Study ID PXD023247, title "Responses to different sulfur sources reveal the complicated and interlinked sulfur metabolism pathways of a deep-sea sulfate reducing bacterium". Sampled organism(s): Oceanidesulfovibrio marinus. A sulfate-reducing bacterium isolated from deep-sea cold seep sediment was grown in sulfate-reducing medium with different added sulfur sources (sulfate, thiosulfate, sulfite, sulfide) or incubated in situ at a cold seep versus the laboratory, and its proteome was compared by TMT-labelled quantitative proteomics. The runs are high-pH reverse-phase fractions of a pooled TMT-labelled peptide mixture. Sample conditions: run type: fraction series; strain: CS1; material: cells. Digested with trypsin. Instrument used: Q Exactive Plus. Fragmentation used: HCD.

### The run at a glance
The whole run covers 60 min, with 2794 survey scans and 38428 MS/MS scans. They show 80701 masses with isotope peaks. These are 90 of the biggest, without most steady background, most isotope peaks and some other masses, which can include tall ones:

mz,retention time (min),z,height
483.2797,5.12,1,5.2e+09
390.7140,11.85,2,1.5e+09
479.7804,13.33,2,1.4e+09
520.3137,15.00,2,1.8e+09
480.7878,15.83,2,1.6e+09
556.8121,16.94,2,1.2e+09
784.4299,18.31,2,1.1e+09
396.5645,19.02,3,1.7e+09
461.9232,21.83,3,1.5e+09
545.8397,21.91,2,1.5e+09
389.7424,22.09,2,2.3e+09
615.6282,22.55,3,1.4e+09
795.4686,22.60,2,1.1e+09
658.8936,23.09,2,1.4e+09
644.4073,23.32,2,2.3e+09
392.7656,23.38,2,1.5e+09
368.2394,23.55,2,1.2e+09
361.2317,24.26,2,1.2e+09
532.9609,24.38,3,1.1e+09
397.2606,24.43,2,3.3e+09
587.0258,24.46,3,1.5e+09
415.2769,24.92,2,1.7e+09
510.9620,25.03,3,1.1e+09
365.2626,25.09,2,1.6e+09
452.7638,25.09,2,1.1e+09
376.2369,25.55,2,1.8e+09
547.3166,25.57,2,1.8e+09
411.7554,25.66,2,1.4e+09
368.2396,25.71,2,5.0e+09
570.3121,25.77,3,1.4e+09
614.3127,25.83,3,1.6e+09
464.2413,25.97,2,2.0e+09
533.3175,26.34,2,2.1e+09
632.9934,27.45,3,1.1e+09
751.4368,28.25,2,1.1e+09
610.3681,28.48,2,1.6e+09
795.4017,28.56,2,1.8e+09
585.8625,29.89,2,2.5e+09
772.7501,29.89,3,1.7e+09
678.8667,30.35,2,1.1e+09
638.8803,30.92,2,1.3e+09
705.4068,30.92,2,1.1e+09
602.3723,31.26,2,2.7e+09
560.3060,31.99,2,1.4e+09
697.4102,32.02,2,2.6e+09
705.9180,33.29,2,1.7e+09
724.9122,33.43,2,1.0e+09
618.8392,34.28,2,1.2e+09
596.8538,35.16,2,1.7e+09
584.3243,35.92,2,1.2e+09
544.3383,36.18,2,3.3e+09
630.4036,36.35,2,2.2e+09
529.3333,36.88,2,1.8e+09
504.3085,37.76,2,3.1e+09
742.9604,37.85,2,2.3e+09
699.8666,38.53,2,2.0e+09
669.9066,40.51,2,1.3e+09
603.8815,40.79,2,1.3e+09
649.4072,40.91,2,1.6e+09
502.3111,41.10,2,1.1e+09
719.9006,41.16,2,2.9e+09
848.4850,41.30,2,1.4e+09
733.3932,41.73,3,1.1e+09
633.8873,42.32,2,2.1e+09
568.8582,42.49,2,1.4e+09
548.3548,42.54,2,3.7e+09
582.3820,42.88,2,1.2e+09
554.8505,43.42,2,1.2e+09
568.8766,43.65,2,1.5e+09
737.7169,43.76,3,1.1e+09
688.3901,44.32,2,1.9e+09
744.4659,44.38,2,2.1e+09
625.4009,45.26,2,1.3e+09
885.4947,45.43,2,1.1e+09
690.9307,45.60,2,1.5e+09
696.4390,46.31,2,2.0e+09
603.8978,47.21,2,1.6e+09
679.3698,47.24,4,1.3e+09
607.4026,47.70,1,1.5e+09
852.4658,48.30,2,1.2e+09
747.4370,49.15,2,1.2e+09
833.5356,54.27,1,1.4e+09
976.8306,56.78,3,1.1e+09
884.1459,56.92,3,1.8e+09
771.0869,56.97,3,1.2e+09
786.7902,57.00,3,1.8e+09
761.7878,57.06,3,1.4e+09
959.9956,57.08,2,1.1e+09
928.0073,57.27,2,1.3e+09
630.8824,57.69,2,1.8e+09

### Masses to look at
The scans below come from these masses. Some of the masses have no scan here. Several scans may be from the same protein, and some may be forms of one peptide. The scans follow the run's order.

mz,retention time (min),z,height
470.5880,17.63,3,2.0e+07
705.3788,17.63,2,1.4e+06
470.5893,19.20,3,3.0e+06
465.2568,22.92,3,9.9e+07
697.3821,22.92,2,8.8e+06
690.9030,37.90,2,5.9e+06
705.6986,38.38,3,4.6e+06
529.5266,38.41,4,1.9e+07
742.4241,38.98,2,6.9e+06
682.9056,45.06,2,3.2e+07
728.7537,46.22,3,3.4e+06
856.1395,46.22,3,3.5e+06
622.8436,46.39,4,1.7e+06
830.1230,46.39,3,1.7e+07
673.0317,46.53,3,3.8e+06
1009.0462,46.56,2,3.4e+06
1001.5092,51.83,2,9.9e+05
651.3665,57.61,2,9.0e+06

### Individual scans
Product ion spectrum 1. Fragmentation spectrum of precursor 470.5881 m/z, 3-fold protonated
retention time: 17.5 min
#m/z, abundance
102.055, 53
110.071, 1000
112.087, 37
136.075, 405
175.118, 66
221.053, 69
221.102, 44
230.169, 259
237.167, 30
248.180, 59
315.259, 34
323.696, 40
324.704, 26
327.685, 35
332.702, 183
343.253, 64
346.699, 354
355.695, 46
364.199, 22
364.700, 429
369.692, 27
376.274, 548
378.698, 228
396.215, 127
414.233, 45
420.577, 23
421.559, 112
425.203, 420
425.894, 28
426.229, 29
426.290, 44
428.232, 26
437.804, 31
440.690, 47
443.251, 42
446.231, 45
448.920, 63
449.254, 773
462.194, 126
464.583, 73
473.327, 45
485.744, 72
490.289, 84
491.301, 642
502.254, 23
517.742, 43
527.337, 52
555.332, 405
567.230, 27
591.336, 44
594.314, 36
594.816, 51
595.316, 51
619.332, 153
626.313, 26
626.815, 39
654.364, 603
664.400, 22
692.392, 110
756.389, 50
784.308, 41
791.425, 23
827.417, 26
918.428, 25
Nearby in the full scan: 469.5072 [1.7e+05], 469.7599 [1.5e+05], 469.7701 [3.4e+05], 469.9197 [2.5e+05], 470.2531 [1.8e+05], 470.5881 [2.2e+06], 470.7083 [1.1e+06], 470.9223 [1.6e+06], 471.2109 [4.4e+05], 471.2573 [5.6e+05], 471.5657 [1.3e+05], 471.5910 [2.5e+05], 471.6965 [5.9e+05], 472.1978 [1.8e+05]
Possible identities:
  (tmt)-LM(ox)EHYDK(tmt) | 0.99
From: DUF47 family protein (DQK91_16095, A0A6P1ZH52)
Fragment ions: 102.055 is E immonium, 110.071 is H immonium, 136.075 is Y immonium, 230.169 is tag ion, 315.259 is a_1, 327.685 is y_3++, 343.253 is b_1, 369.692 is b_4-H2O++, 376.274 is y_1, 378.698 is b_4++, 396.215 is y_4++, 426.290 is b_2-CH4SO, 449.254 is precursor-CH4SO+++, 464.583 is precursor-H2O+++, 490.289 is b_2, 491.301 is y_2, 517.742 is b_6++, 555.332 is b_3-CH4SO, 591.336 is a_3, 619.332 is b_3, 654.364 is y_3, 692.392 is b_4-CH4SO, 756.389 is b_4, 791.425 is y_4

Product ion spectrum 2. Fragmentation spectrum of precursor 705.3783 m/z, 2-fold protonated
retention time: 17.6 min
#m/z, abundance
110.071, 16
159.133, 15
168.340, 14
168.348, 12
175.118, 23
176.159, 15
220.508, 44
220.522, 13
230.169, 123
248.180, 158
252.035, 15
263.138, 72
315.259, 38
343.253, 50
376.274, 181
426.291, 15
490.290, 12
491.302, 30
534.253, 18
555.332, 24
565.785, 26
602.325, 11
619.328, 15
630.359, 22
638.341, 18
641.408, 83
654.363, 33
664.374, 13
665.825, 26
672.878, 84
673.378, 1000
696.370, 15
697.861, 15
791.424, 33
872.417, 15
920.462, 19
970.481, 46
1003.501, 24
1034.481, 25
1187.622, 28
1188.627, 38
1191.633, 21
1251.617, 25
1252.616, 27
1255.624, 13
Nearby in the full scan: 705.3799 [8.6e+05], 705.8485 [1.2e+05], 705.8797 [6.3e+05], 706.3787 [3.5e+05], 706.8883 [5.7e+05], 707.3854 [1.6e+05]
The same neutral mass as scan 1, in a different charge state and at about the same time. Shared peaks include that scan's b_1, b_2, b_3, y_1, y_2, y_3 and y_4.
Possible identities:
  (tmt)-LM(ox)EHYDK(tmt) | 0.99
From: DUF47 family protein (DQK91_16095, A0A6P1ZH52)
Fragment ions: 110.071 is H immonium, 230.169 is tag ion, 315.259 is a_1, 343.253 is b_1, 376.274 is y_1, 426.291 is b_2-CH4SO, 490.290 is b_2, 491.302 is y_2, 534.253 is y_6++, 555.332 is b_3-CH4SO, 619.328 is b_3, 654.363 is y_3, 673.378 is precursor-CH4SO++, 696.370 is precursor-H2O++, 791.424 is y_4, 920.462 is y_5, 970.481 is b_6-CH4SO, 1003.501 is y_6-CH4SO, 1034.481 is b_6

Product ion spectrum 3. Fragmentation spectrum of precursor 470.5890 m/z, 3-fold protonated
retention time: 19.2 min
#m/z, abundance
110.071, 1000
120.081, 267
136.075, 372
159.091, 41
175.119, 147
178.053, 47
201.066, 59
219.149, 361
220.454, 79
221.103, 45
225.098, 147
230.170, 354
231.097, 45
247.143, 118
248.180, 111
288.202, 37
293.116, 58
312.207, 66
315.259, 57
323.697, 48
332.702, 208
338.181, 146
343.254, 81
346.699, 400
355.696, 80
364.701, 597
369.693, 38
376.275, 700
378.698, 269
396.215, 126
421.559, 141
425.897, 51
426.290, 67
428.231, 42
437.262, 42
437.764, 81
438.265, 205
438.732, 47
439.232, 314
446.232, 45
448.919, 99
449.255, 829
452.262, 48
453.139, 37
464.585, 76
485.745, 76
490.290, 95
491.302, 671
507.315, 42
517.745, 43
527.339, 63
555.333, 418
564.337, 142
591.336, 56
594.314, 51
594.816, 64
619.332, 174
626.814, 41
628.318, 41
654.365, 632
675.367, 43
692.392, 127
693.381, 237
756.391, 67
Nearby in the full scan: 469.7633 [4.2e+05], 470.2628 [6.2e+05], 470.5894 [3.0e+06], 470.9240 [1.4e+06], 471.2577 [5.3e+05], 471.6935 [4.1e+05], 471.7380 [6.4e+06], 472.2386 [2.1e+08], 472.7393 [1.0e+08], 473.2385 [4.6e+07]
Same precursor as scan 1, but 2 min later. Shared peaks include scan 1's b_3, b_4, b_4++, b_6++, y_1, y_2, y_3 and y_4++.
Possible identities:
  (tmt)-LM(ox)EHYDK(tmt) | 0.99
From: DUF47 family protein (DQK91_16095, A0A6P1ZH52)
Fragment ions: 110.071 is H immonium, 136.075 is Y immonium, 230.170 is tag ion, 315.259 is a_1, 343.254 is b_1, 369.693 is b_4-H2O++, 376.275 is y_1, 378.698 is b_4++, 396.215 is y_4++, 426.290 is b_2-CH4SO, 449.255 is precursor-CH4SO+++, 464.585 is precursor-H2O+++, 490.290 is b_2, 491.302 is y_2, 517.745 is b_6++, 555.333 is b_3-CH4SO, 591.336 is a_3, 619.332 is b_3, 654.365 is y_3, 692.392 is b_4-CH4SO, 756.391 is b_4

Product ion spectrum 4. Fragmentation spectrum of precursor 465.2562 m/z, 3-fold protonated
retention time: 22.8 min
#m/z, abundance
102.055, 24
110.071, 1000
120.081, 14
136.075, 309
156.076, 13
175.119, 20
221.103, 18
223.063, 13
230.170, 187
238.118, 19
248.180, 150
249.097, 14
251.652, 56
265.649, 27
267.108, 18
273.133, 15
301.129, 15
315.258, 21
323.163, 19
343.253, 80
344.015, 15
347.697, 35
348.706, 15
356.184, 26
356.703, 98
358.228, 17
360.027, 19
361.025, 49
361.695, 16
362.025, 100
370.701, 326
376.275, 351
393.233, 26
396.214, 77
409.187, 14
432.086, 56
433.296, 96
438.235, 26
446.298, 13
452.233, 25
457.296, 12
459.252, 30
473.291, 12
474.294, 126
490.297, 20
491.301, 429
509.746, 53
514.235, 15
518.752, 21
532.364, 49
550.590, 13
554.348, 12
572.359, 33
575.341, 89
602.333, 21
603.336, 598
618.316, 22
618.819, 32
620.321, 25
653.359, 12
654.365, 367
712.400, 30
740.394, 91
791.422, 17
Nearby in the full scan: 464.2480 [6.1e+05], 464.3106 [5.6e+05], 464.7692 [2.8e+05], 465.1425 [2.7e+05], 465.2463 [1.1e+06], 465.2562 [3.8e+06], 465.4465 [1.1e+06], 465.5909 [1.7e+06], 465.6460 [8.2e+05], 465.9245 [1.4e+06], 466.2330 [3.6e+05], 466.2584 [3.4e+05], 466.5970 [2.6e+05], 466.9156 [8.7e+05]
Compared with scan 2, the neutral mass is about 16.00 Da lighter. Recurring here: that scan's b_1, y_1, y_2, y_3 and y_4. Shifted by that mass: that scan's b_2 to 474.294, b_3 to 603.336.
Possible identities:
  (tmt)-LMEHYDK(tmt) | 0.99
From: DUF47 family protein (DQK91_16095, A0A6P1ZH52)
Fragment ions: 102.055 is E immonium, 110.071 is H immonium, 136.075 is Y immonium, 230.170 is tag ion, 249.097 is internal-EH-H2O, 267.108 is internal-EH, 273.133 is internal-HY-CO, 301.129 is internal-HY, 315.258 is a_1, 343.253 is b_1, 361.695 is b_4-H2O++, 370.701 is b_4++, 376.275 is y_1, 396.214 is y_4++, 446.298 is a_2, 452.233 is b_5++, 459.252 is precursor-H2O+++, 473.291 is y_2-H2O, 474.294 is b_2, 491.301 is y_2, 509.746 is b_6++, 575.341 is a_3, 603.336 is b_3, 654.365 is y_3, 712.400 is a_4, 740.394 is b_4, 791.422 is y_4

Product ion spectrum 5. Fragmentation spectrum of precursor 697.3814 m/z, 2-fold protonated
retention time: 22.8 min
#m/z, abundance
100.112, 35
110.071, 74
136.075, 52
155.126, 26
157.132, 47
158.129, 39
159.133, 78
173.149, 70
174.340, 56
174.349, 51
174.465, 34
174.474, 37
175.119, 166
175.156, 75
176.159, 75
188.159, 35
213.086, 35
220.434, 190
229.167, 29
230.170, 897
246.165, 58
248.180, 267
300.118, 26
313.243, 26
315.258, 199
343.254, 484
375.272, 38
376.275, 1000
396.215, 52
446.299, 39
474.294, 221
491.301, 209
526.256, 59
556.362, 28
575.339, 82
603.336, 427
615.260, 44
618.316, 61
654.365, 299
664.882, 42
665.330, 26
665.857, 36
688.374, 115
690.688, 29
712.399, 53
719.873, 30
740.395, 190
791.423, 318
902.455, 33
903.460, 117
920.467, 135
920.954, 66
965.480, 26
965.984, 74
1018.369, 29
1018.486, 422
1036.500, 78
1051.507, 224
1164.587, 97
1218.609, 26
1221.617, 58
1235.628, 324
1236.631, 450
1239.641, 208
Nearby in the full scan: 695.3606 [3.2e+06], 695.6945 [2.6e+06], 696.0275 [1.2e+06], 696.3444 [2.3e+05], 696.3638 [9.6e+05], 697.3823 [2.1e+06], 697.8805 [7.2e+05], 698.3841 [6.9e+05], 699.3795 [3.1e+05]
The same neutral mass as scan 4, in a different charge state and at about the same time. The peaks in common include that scan's b_2, b_3, b_4, y_1, y_2, y_3, y_4 and y_4++.
Possible identities:
  (tmt)-LMEHYDK(tmt) | 0.99
From: DUF47 family protein (DQK91_16095, A0A6P1ZH52)
Fragment ions: 110.071 is H immonium, 136.075 is Y immonium, 230.170 is tag ion, 315.258 is a_1, 343.254 is b_1, 376.275 is y_1, 396.215 is y_4++, 446.299 is a_2, 474.294 is b_2, 491.301 is y_2, 526.256 is y_6++, 575.339 is a_3, 603.336 is b_3, 654.365 is y_3, 688.374 is precursor-H2O++, 712.399 is a_4, 740.395 is b_4, 791.423 is y_4, 902.455 is y_5-H2O, 903.460 is b_5, 920.467 is y_5, 1018.486 is b_6, 1051.507 is y_6

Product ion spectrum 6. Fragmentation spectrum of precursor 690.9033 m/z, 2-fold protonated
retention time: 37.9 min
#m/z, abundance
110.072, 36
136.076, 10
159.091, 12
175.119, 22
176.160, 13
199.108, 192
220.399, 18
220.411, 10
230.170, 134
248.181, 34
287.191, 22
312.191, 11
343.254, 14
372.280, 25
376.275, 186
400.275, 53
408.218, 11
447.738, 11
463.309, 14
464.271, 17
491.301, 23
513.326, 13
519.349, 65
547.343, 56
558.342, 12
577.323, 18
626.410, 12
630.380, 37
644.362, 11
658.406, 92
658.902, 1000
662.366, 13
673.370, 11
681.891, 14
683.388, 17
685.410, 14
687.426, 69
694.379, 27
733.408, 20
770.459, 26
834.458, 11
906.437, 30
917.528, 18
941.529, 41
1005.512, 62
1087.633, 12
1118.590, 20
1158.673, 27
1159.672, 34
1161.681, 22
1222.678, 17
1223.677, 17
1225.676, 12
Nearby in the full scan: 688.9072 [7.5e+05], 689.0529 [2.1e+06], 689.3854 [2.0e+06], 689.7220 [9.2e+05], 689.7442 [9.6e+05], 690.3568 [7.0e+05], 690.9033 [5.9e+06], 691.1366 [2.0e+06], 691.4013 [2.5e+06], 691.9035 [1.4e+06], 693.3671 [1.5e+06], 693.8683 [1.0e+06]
Possible identities:
  (tmt)-GLFM(ox)PVDK(tmt) | 0.99
From: DUF47 family protein (DQK91_16095, A0A6P1ZH52)
Fragment ions: 230.170 is tag ion, 287.191 is b_1, 372.280 is a_2, 376.275 is y_1, 400.275 is b_2, 491.301 is y_2, 519.349 is a_3, 547.343 is b_3, 630.380 is b_4-CH4SO, 658.902 is precursor-CH4SO++, 681.891 is precursor-H2O++, 687.426 is y_4, 694.379 is b_4, 770.459 is y_5-CH4SO, 834.458 is y_5, 917.528 is y_6-CH4SO, 941.529 is b_7-CH4SO

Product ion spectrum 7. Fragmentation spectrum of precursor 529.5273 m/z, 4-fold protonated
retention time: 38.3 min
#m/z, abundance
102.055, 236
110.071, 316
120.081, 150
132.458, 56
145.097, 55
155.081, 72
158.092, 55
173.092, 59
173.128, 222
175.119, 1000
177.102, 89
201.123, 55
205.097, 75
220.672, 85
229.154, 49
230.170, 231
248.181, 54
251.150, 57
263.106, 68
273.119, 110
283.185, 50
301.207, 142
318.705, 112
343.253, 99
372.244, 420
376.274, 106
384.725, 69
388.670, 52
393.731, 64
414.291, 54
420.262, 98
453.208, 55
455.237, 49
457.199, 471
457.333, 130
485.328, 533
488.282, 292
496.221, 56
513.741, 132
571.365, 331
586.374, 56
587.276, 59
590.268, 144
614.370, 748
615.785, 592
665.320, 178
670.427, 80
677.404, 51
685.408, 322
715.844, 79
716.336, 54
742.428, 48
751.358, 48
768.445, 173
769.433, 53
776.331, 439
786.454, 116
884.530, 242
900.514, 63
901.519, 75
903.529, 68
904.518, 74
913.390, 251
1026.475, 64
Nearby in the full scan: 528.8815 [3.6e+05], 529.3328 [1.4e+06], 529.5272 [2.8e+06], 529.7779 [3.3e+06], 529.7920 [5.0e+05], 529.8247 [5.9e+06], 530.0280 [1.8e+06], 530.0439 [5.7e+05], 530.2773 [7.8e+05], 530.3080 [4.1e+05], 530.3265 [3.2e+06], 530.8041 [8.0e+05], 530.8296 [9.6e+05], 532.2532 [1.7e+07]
Possible identities:
  (tmt)-AALEATVGFLHGEHYDR | 0.99
From: DUF47 family protein (DQK91_16095, A0A6P1ZH52)
Fragment ions: 102.055 is E immonium, 110.071 is H immonium, 120.081 is F immonium, 145.097 is internal-AT-CO, 155.081 is internal-AT-H2O, 158.092 is y_1-NH3, 173.092 is internal-AT, 173.128 is internal-TV-CO, 175.119 is y_1, 177.102 is internal-GF-CO, 201.123 is internal-TV, 205.097 is internal-GF, 230.170 is tag ion, 251.150 is internal-LH, 273.119 is y_2-NH3, 301.207 is b_1, 372.244 is b_2, 388.670 is y_6++, 453.208 is y_3, 455.237 is internal-GFLH, 457.199 is y_7++, 457.333 is a_3, 485.328 is b_3, 513.741 is y_8++, 586.374 is a_4, 587.276 is y_9++, 590.268 is y_4, 614.370 is b_4, 615.785 is y_10++, 665.320 is y_11++, 685.408 is b_5, 715.844 is y_12++, 751.358 is y_13++, 768.445 is b_6-H2O, 776.331 is y_6, 786.454 is b_6, 913.390 is y_7, 1026.475 is y_8

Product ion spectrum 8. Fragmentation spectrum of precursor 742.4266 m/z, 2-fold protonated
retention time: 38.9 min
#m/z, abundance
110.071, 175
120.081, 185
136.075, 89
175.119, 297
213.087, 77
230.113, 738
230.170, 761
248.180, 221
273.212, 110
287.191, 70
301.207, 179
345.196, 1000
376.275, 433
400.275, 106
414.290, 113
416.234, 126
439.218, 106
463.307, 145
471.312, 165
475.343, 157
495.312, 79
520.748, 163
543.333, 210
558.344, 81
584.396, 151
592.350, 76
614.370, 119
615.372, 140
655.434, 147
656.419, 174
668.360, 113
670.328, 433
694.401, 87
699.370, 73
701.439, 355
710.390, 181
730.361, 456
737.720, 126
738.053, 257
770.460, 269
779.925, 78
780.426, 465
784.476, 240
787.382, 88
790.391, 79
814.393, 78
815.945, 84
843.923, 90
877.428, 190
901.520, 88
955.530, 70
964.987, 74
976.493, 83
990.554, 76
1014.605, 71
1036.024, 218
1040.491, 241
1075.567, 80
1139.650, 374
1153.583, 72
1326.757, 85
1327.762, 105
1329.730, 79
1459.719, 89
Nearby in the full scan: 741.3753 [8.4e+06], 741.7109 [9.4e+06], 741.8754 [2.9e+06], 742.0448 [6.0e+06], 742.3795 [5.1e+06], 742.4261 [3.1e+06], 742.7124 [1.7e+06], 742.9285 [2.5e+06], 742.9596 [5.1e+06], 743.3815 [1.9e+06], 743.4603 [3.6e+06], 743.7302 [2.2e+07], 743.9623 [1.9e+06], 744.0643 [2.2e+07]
Possible identities:
  (tmt)-DAISYIESK(tmt) | 0.99
From: Acyl carrier protein (acpP, A0A6P1ZI38)
Fragment ions: 136.075 is Y immonium, 230.170 is tag ion, 345.196 is b_1, 376.275 is y_1, 416.234 is b_2, 463.307 is y_2, 592.350 is y_3, 955.530 is y_6, 1139.650 is y_8
Probably mixed in: (tmt)-GLALAEPEVK(tmt) (2+), giving 400.275 is b_2, 471.312 is b_3, 475.343 is y_2, 584.396 is b_4, 655.434 is b_5, 701.439 is y_4, 784.476 is b_6, 901.520 is y_6, 1014.605 is y_7

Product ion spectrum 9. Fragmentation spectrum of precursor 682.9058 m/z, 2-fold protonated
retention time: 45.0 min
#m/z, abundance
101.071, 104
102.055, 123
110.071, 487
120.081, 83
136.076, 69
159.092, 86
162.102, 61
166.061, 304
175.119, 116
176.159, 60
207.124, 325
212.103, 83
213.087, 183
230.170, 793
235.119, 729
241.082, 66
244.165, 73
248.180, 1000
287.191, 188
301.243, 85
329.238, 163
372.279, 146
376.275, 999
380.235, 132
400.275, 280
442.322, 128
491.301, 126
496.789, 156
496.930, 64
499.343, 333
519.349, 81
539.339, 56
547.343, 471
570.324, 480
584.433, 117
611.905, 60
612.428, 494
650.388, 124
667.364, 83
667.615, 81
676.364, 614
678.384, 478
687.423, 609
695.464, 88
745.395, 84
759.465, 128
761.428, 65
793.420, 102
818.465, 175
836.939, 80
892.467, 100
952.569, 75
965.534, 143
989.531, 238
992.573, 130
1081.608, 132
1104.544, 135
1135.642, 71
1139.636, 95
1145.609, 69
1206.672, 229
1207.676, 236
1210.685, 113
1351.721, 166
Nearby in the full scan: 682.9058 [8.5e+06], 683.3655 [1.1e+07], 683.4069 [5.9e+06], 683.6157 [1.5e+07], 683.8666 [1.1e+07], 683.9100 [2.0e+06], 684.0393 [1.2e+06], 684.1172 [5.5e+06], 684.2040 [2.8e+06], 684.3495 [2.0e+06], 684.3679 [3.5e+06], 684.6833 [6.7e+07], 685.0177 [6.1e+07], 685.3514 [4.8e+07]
Relative to scan 6, this peptide measures about 15.99 Da lighter. Shared peaks include scan 6's b_1, b_2, b_3, y_1, y_2 and y_4. Moved by the same mass: scan 6's b_4 to 678.384, y_5 to 818.465.
Possible identities:
  (tmt)-GLFMPVDK(tmt) | 0.99
From: DUF47 family protein (DQK91_16095, A0A6P1ZH52)
Fragment ions: 120.081 is F immonium, 230.170 is tag ion, 287.191 is b_1, 372.279 is a_2, 376.275 is y_1, 400.275 is b_2, 491.301 is y_2, 519.349 is a_3, 547.343 is b_3, 650.388 is a_4, 678.384 is b_4, 687.423 is y_4, 818.465 is y_5, 965.534 is y_6, 989.531 is b_7

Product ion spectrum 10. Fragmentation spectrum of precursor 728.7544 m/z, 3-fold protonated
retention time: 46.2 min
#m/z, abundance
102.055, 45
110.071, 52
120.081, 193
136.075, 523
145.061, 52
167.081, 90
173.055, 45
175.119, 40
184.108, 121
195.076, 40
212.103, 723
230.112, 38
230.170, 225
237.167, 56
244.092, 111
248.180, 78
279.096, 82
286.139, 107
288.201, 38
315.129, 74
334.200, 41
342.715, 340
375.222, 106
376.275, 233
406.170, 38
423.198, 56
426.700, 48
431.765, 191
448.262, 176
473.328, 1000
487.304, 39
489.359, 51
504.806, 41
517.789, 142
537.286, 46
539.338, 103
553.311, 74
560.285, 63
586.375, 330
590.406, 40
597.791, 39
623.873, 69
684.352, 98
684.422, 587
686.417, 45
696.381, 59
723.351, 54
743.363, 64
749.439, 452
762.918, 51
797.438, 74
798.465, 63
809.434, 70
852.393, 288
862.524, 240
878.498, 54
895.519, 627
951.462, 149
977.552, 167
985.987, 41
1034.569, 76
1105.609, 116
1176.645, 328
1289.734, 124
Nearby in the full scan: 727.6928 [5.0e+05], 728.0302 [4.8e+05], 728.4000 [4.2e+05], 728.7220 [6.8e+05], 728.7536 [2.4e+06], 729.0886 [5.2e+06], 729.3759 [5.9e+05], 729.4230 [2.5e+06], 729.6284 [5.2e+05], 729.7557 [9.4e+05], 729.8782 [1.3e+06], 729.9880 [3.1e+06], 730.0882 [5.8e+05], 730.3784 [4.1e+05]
Possible identities: unidentified

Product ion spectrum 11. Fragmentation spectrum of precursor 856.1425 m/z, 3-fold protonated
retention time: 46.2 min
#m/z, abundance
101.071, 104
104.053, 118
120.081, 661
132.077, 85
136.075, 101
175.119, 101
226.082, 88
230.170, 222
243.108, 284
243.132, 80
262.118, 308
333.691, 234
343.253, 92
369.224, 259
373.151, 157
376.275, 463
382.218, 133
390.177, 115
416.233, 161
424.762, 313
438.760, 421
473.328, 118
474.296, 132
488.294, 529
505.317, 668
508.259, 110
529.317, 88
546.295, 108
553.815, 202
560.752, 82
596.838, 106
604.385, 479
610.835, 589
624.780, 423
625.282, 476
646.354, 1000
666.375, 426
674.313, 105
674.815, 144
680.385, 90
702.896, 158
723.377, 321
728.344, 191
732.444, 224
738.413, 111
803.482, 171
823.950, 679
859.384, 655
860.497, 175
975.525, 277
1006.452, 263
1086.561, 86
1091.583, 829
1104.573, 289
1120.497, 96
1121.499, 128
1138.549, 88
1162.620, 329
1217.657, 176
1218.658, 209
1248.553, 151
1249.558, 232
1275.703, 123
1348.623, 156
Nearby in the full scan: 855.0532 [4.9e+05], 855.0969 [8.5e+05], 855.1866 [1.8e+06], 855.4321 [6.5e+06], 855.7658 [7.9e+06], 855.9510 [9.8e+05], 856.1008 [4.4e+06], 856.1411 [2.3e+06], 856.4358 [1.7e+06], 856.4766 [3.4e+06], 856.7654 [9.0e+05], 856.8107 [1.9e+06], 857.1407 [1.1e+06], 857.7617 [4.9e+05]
Possible identities:
  (tmt)-ADLHPLVMNAIAPGTLPAGEPPR | 0.99
From: FtsX-like permease family protein (E8L03_00580, A0ABX6NA86)
Fragment ions: 104.053 is M immonium, 175.119 is y_1, 230.170 is tag ion, 333.691 is b_4++, 369.224 is y_3, 382.218 is b_5++, 416.233 is b_2, 438.760 is b_6++, 488.294 is b_7++, 529.317 is b_3, 546.295 is y_11++, 553.815 is b_8++, 610.835 is b_9++, 646.354 is b_10++, 666.375 is b_4, 702.896 is b_11++, 723.377 is y_7, 738.413 is b_12++, 1091.583 is y_11, 1162.620 is y_12, 1275.703 is y_13

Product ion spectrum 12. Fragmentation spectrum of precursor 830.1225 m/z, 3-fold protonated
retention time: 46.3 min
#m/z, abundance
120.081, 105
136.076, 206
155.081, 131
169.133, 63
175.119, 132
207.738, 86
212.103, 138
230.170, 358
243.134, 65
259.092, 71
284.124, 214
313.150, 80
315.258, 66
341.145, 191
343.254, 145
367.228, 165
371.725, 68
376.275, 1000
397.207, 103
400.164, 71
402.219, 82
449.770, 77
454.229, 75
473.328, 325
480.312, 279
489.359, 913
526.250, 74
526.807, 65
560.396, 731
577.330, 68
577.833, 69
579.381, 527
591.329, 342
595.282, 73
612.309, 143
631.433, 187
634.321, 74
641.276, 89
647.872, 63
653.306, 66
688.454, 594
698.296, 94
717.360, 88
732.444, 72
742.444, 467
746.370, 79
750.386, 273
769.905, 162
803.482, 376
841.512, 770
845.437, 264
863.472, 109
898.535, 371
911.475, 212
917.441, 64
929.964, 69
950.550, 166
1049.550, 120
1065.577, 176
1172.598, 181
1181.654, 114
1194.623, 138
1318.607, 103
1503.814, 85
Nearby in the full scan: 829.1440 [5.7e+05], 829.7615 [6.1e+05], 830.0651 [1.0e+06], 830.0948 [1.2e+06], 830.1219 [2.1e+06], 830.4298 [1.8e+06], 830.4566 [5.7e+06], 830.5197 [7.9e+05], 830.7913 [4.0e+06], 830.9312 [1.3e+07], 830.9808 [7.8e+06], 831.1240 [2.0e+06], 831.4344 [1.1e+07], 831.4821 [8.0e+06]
Possible identities:
  (tmt)-HIVYVGPGELEDFDGAAIK(tmt) | 0.99
From: FtsX-like permease family protein (E8L03_00580, A0ABX6NA86)
Fragment ions: 120.081 is F immonium, 136.076 is Y immonium, 155.081 is internal-GP, 212.103 is internal-GPG, 230.170 is tag ion, 243.134 is internal-EL, 284.124 is internal-PGE, 341.145 is internal-GPGE, 367.228 is b_1, 371.725 is b_4++, 376.275 is y_1, 397.207 is internal-PGEL, 449.770 is b_6++, 480.312 is b_2, 489.359 is y_2, 526.250 is internal-PGELE, 526.807 is b_8++, 560.396 is y_3, 579.381 is b_3, 591.329 is b_9++, 631.433 is y_4, 641.276 is internal-PGELED, 647.872 is b_10++, 688.454 is y_5, 742.444 is b_4, 769.905 is b_12++, 803.482 is y_6, 841.512 is b_5, 898.535 is b_6, 950.550 is y_7, 1065.577 is y_8, 1181.654 is b_9, 1194.623 is y_9

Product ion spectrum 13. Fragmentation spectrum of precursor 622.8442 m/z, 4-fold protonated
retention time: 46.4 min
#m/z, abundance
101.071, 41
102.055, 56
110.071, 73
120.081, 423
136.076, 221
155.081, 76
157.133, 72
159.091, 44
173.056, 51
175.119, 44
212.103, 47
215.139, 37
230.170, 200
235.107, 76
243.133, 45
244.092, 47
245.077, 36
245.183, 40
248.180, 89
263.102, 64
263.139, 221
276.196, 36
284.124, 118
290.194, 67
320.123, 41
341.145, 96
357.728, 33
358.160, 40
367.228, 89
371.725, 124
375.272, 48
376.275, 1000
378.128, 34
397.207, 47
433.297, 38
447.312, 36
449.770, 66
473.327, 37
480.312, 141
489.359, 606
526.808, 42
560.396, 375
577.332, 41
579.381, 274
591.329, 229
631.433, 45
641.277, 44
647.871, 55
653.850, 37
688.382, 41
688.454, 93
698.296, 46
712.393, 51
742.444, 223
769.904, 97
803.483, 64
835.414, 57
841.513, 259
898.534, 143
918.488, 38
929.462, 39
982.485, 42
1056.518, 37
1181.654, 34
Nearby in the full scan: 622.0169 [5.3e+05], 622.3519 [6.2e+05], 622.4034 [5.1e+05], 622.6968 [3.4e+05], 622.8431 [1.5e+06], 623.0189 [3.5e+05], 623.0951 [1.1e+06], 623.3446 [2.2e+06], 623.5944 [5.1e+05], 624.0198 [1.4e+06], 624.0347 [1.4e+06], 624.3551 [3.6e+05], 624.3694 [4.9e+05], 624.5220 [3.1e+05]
Same neutral mass as scan 12, at another charge and at about the same time. Shared peaks include scan 12's b_10++, b_12++, y_1, y_2, y_3, y_4, y_5 and y_6.
Possible identities:
  (tmt)-HIVYVGPGELEDFDGAAIK(tmt) | 0.99
From: FtsX-like permease family protein (E8L03_00580, A0ABX6NA86)
Fragment ions: 102.055 is E immonium, 110.071 is H immonium, 120.081 is F immonium, 136.076 is Y immonium, 155.081 is internal-GP, 173.056 is internal-DG, 212.103 is internal-GPG, 215.139 is internal-EL-CO, 230.170 is tag ion, 235.107 is internal-DF-CO, 243.133 is internal-EL, 244.092 is internal-DGA, 245.077 is internal-ED, 245.183 is y_2++, 263.102 is internal-DF, 263.139 is internal-VY, 284.124 is internal-PGE, 290.194 is b_3++, 320.123 is internal-FDG, 341.145 is internal-GPGE, 358.160 is internal-LED, 367.228 is b_1, 371.725 is b_4++, 376.275 is y_1, 378.128 is internal-DFD, 397.207 is internal-PGEL, 449.770 is b_6++, 480.312 is b_2, 489.359 is y_2, 526.808 is b_8++, 560.396 is y_3, 579.381 is b_3, 591.329 is b_9++, 631.433 is y_4, 641.277 is internal-PGELED, 647.871 is b_10++, 688.454 is y_5, 712.393 is b_11++, 742.444 is b_4, 769.904 is b_12++, 803.483 is y_6, 841.513 is b_5, 898.534 is b_6, 929.462 is b_15++, 1181.654 is b_9

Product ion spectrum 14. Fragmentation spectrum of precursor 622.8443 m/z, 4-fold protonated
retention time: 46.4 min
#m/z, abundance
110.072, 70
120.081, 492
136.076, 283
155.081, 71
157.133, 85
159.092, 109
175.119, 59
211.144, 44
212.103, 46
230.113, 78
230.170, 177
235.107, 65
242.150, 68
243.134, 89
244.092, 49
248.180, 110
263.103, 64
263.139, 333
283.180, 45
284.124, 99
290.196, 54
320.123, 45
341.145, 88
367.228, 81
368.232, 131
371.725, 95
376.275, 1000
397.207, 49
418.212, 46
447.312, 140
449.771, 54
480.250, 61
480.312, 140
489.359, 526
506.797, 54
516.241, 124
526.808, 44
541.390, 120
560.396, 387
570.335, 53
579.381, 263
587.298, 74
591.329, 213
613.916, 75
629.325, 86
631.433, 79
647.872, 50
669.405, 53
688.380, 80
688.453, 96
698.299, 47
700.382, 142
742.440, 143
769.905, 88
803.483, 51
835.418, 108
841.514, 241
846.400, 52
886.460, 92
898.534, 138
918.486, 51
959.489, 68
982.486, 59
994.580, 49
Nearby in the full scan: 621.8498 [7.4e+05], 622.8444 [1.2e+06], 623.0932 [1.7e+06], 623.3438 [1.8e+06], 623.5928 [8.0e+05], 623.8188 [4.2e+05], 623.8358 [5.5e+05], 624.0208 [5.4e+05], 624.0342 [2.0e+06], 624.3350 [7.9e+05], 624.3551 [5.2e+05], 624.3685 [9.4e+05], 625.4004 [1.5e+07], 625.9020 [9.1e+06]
Same precursor as scan 13 and at about the same time. Recurring here: scan 13's b_10++, b_12++, y_1, y_2, y_3, y_4, y_5 and y_6.
Possible identities:
  (tmt)-HIVYVGPGELEDFDGAAIK(tmt) | 0.99
From: FtsX-like permease family protein (E8L03_00580, A0ABX6NA86)
Fragment ions: 110.072 is H immonium, 120.081 is F immonium, 136.076 is Y immonium, 155.081 is internal-GP, 212.103 is internal-GPG, 230.170 is tag ion, 235.107 is internal-DF-CO, 243.134 is internal-EL, 244.092 is internal-DGA, 263.103 is internal-DF, 263.139 is internal-VY, 284.124 is internal-PGE, 290.196 is b_3++, 320.123 is internal-FDG, 341.145 is internal-GPGE, 367.228 is b_1, 371.725 is b_4++, 376.275 is y_1, 397.207 is internal-PGEL, 449.771 is b_6++, 480.312 is b_2, 489.359 is y_2, 526.808 is b_8++, 560.396 is y_3, 579.381 is b_3, 591.329 is b_9++, 631.433 is y_4, 647.872 is b_10++, 688.453 is y_5, 742.440 is b_4, 769.905 is b_12++, 803.483 is y_6, 841.514 is b_5, 898.534 is b_6

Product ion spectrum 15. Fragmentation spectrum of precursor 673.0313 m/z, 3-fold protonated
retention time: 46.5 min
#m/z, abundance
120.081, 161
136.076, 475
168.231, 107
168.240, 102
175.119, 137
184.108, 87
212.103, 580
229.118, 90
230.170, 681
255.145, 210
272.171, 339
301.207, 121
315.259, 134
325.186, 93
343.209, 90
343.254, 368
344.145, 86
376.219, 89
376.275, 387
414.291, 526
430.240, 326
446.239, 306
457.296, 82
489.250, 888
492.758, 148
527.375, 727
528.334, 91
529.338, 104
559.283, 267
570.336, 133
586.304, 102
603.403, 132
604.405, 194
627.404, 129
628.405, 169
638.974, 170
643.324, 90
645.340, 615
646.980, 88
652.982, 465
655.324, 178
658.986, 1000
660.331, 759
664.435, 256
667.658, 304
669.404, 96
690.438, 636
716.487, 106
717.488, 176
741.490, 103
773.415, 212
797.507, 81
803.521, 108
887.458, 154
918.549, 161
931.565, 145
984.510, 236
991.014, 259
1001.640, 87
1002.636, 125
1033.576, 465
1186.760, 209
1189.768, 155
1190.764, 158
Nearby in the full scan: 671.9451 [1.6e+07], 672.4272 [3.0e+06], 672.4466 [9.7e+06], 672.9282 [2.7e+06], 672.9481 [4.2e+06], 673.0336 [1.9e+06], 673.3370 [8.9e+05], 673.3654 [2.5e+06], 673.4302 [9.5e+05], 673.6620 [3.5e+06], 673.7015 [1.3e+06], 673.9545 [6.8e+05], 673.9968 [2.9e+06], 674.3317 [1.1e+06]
Possible identities:
  (tmt)-ALIYLDDPNITESAPR | 0.99
From: FtsX-like permease family protein (E8L03_00580, A0ABX6NA86)
Fragment ions: 136.076 is Y immonium, 175.119 is y_1, 230.170 is tag ion, 255.145 is y_2-NH3, 272.171 is y_2, 301.207 is b_1, 325.186 is internal-PNI, 343.209 is y_3, 344.145 is internal-LDD, 414.291 is b_2, 430.240 is y_4, 492.758 is y_9++, 527.375 is b_3, 559.283 is y_5, 655.324 is y_12-H2O++, 660.331 is y_6, 690.438 is b_4, 773.415 is y_7, 803.521 is b_5, 887.458 is y_8, 918.549 is b_6, 984.510 is y_9, 1033.576 is b_7
Probably mixed in: (tmt)-LNAVLGGIK(tmt) (2+), giving 376.275 is y_1, 457.296 is b_2, 528.334 is b_3, 603.403 is y_4, 627.404 is b_4, 716.487 is y_5, 797.507 is b_6

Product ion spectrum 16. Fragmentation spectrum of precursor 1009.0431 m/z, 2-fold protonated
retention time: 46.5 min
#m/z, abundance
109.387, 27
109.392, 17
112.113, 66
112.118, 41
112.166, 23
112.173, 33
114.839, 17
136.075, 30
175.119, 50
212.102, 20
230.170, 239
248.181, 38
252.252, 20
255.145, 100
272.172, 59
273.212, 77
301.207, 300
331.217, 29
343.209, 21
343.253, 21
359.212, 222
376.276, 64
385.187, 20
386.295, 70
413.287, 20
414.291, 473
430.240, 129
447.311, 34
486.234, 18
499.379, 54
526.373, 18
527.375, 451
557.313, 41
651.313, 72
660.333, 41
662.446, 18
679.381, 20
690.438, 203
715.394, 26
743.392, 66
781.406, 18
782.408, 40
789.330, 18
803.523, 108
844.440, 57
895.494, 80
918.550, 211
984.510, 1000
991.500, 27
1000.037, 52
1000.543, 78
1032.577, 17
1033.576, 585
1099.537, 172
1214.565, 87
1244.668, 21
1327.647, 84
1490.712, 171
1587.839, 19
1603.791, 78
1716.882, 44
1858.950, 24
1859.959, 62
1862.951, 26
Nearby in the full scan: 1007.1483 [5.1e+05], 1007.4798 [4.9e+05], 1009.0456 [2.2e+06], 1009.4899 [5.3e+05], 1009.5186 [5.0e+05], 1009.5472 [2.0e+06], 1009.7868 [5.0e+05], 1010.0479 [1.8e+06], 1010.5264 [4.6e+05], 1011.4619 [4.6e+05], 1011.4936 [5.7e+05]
Same neutral mass as scan 15, at another charge and at about the same time. Shared peaks include scan 15's b_6, b_7, y_1, y_2, y_3, y_4, y_6 and y_9.
Possible identities:
  (tmt)-ALIYLDDPNITESAPR | 0.99
From: FtsX-like permease family protein (E8L03_00580, A0ABX6NA86)
Fragment ions: 136.075 is Y immonium, 175.119 is y_1, 212.102 is internal-PN, 230.170 is tag ion, 255.145 is y_2-NH3, 272.172 is y_2, 273.212 is a_1, 301.207 is b_1, 343.209 is y_3, 386.295 is a_2, 414.291 is b_2, 430.240 is y_4, 499.379 is a_3, 527.375 is b_3, 660.333 is y_6, 662.446 is a_4, 690.438 is b_4, 803.523 is b_5, 918.550 is b_6, 984.510 is y_9, 1000.037 is precursor-H2O++, 1000.543 is precursor-H2O++ isotope, 1033.576 is b_7, 1099.537 is y_10, 1214.565 is y_11, 1244.668 is b_9, 1327.647 is y_12, 1490.712 is y_13, 1587.839 is b_12, 1603.791 is y_14, 1716.882 is y_15

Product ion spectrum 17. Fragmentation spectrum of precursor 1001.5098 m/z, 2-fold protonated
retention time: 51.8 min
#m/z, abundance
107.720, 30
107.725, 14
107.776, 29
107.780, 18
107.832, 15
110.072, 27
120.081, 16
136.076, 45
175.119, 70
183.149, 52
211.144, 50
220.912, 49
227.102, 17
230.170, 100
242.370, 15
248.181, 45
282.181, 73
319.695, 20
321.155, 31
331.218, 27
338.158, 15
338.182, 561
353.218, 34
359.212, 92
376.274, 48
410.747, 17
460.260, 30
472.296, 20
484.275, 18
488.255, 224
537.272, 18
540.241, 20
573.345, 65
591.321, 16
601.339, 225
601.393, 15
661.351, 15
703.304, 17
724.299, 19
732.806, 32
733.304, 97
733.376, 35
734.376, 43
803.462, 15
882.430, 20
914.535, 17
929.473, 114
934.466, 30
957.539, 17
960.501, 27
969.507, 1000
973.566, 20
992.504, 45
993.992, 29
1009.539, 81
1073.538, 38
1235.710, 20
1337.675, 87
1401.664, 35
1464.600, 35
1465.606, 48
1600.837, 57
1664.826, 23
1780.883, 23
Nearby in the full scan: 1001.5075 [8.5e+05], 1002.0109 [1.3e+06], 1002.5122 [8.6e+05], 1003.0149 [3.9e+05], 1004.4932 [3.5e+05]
Possible identities:
  (tmt)-EELPM(ox)LDLLYSDYR | 0.99
From: TlpA family protein disulfide reductase (E8L03_06325, A0ABX6NFK9)
Fragment ions: 136.076 is Y immonium, 175.119 is y_1, 230.170 is tag ion, 321.155 is y_2-NH3, 331.218 is a_1, 338.182 is y_2, 359.212 is b_1, 460.260 is a_2, 488.255 is b_2, 540.241 is y_4, 573.345 is a_3, 601.339 is b_3, 703.304 is y_5, 929.473 is y_7, 969.507 is precursor-CH4SO++, 992.504 is precursor-H2O++, 1009.539 is b_7-CH4SO, 1073.538 is b_7, 1235.710 is b_9-CH4SO, 1337.675 is y_11-CH4SO, 1401.664 is y_11, 1600.837 is b_12-CH4SO, 1664.826 is b_12

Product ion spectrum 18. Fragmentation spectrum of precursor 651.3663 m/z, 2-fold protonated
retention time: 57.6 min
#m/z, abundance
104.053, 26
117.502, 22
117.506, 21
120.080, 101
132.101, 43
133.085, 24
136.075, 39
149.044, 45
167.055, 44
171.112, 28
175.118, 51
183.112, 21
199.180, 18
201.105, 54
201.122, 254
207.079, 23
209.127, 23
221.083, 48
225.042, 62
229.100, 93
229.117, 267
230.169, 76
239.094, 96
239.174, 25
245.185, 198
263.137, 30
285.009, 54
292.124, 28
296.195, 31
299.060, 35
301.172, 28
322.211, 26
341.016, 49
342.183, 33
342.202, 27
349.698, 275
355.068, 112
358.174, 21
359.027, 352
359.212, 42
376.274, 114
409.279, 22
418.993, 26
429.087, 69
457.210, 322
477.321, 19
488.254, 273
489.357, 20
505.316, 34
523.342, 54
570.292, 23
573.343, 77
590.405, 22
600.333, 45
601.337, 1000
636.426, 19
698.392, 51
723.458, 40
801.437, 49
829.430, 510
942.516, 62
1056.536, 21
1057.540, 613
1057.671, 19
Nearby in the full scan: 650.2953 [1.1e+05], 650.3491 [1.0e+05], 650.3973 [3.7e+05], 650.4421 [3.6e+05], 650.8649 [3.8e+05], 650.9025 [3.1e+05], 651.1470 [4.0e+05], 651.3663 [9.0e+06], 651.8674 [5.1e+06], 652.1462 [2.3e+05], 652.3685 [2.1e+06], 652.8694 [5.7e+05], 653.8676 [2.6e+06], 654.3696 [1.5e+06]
Compared with scan 17, the neutral mass is about 700.29 Da lighter. Recurring here: scan 17's b_1, b_2 and b_3.
Possible identities:
  (tmt)-EELPMLDLL | 0.99
From: TlpA family protein disulfide reductase (E8L03_06325, A0ABX6NFK9)
Fragment ions: 104.053 is M immonium, 132.101 is y_1, 201.105 is internal-PM-CO, 201.122 is internal-LD-CO, 229.100 is internal-PM, 229.117 is internal-LD, 230.169 is tag ion, 245.185 is y_2, 342.183 is internal-LPM, 342.202 is y_3-H2O, 359.212 is b_1, 457.210 is internal-PMLD, 488.254 is b_2, 570.292 is internal-PMLDL, 573.343 is a_3, 601.337 is b_3, 698.392 is b_4, 801.437 is a_5, 829.430 is b_5, 942.516 is b_6, 1057.540 is b_7

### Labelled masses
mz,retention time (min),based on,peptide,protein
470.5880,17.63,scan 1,(tmt)-LM(ox)EHYDK(tmt),DUF47 family protein (A0A6P1ZH52)
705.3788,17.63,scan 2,(tmt)-LM(ox)EHYDK(tmt),DUF47 family protein (A0A6P1ZH52)
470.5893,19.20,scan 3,(tmt)-LM(ox)EHYDK(tmt),DUF47 family protein (A0A6P1ZH52)
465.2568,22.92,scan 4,(tmt)-LMEHYDK(tmt),DUF47 family protein (A0A6P1ZH52)
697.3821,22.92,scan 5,(tmt)-LMEHYDK(tmt),DUF47 family protein (A0A6P1ZH52)
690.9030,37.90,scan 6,(tmt)-GLFM(ox)PVDK(tmt),DUF47 family protein (A0A6P1ZH52)
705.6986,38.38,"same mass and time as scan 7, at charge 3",(tmt)-AALEATVGFLHGEHYDR,DUF47 family protein (A0A6P1ZH52)
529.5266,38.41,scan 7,(tmt)-AALEATVGFLHGEHYDR,DUF47 family protein (A0A6P1ZH52)
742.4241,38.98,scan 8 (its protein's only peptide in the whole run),(tmt)-DAISYIESK(tmt),acpP (rests on one peptide)
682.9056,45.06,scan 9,(tmt)-GLFMPVDK(tmt),DUF47 family protein (A0A6P1ZH52)
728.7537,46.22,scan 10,unassigned,-
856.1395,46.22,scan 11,(tmt)-ADLHPLVMNAIAPGTLPAGEPPR,FtsX-like permease family protein (A0ABX6NA86)
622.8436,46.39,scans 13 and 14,(tmt)-HIVYVGPGELEDFDGAAIK(tmt),FtsX-like permease family protein (A0ABX6NA86)
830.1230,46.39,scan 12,(tmt)-HIVYVGPGELEDFDGAAIK(tmt),FtsX-like permease family protein (A0ABX6NA86)
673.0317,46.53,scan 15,(tmt)-ALIYLDDPNITESAPR,FtsX-like permease family protein (A0ABX6NA86)
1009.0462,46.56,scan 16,(tmt)-ALIYLDDPNITESAPR,FtsX-like permease family protein (A0ABX6NA86)
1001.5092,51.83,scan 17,(tmt)-EELPM(ox)LDLLYSDYR,TlpA family protein disulfide reductase (A0ABX6NFK9)
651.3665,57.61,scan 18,(tmt)-EELPMLDLL,TlpA family protein disulfide reductase (A0ABX6NFK9)

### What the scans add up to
- Scans 1, 2, 3, 4, 5, 6, 7 and 9: 3 peptides of DUF47 family protein (DQK91_16095, A0A6P1ZH52). These scans cover residues 20-26, 79-86 and 141-157 of its 225 residues.
- Scans 11, 12, 13, 14, 15 and 16: 3 peptides of FtsX-like permease family protein (E8L03_00580, A0ABX6NA86). These scans cover residues 109-150 and 174-189 of its 1636 residues.
- Scans 17 and 18: 2 peptides of TlpA family protein disulfide reductase (E8L03_06325, A0ABX6NFK9). These scans cover residues 88-101 of its 184 residues.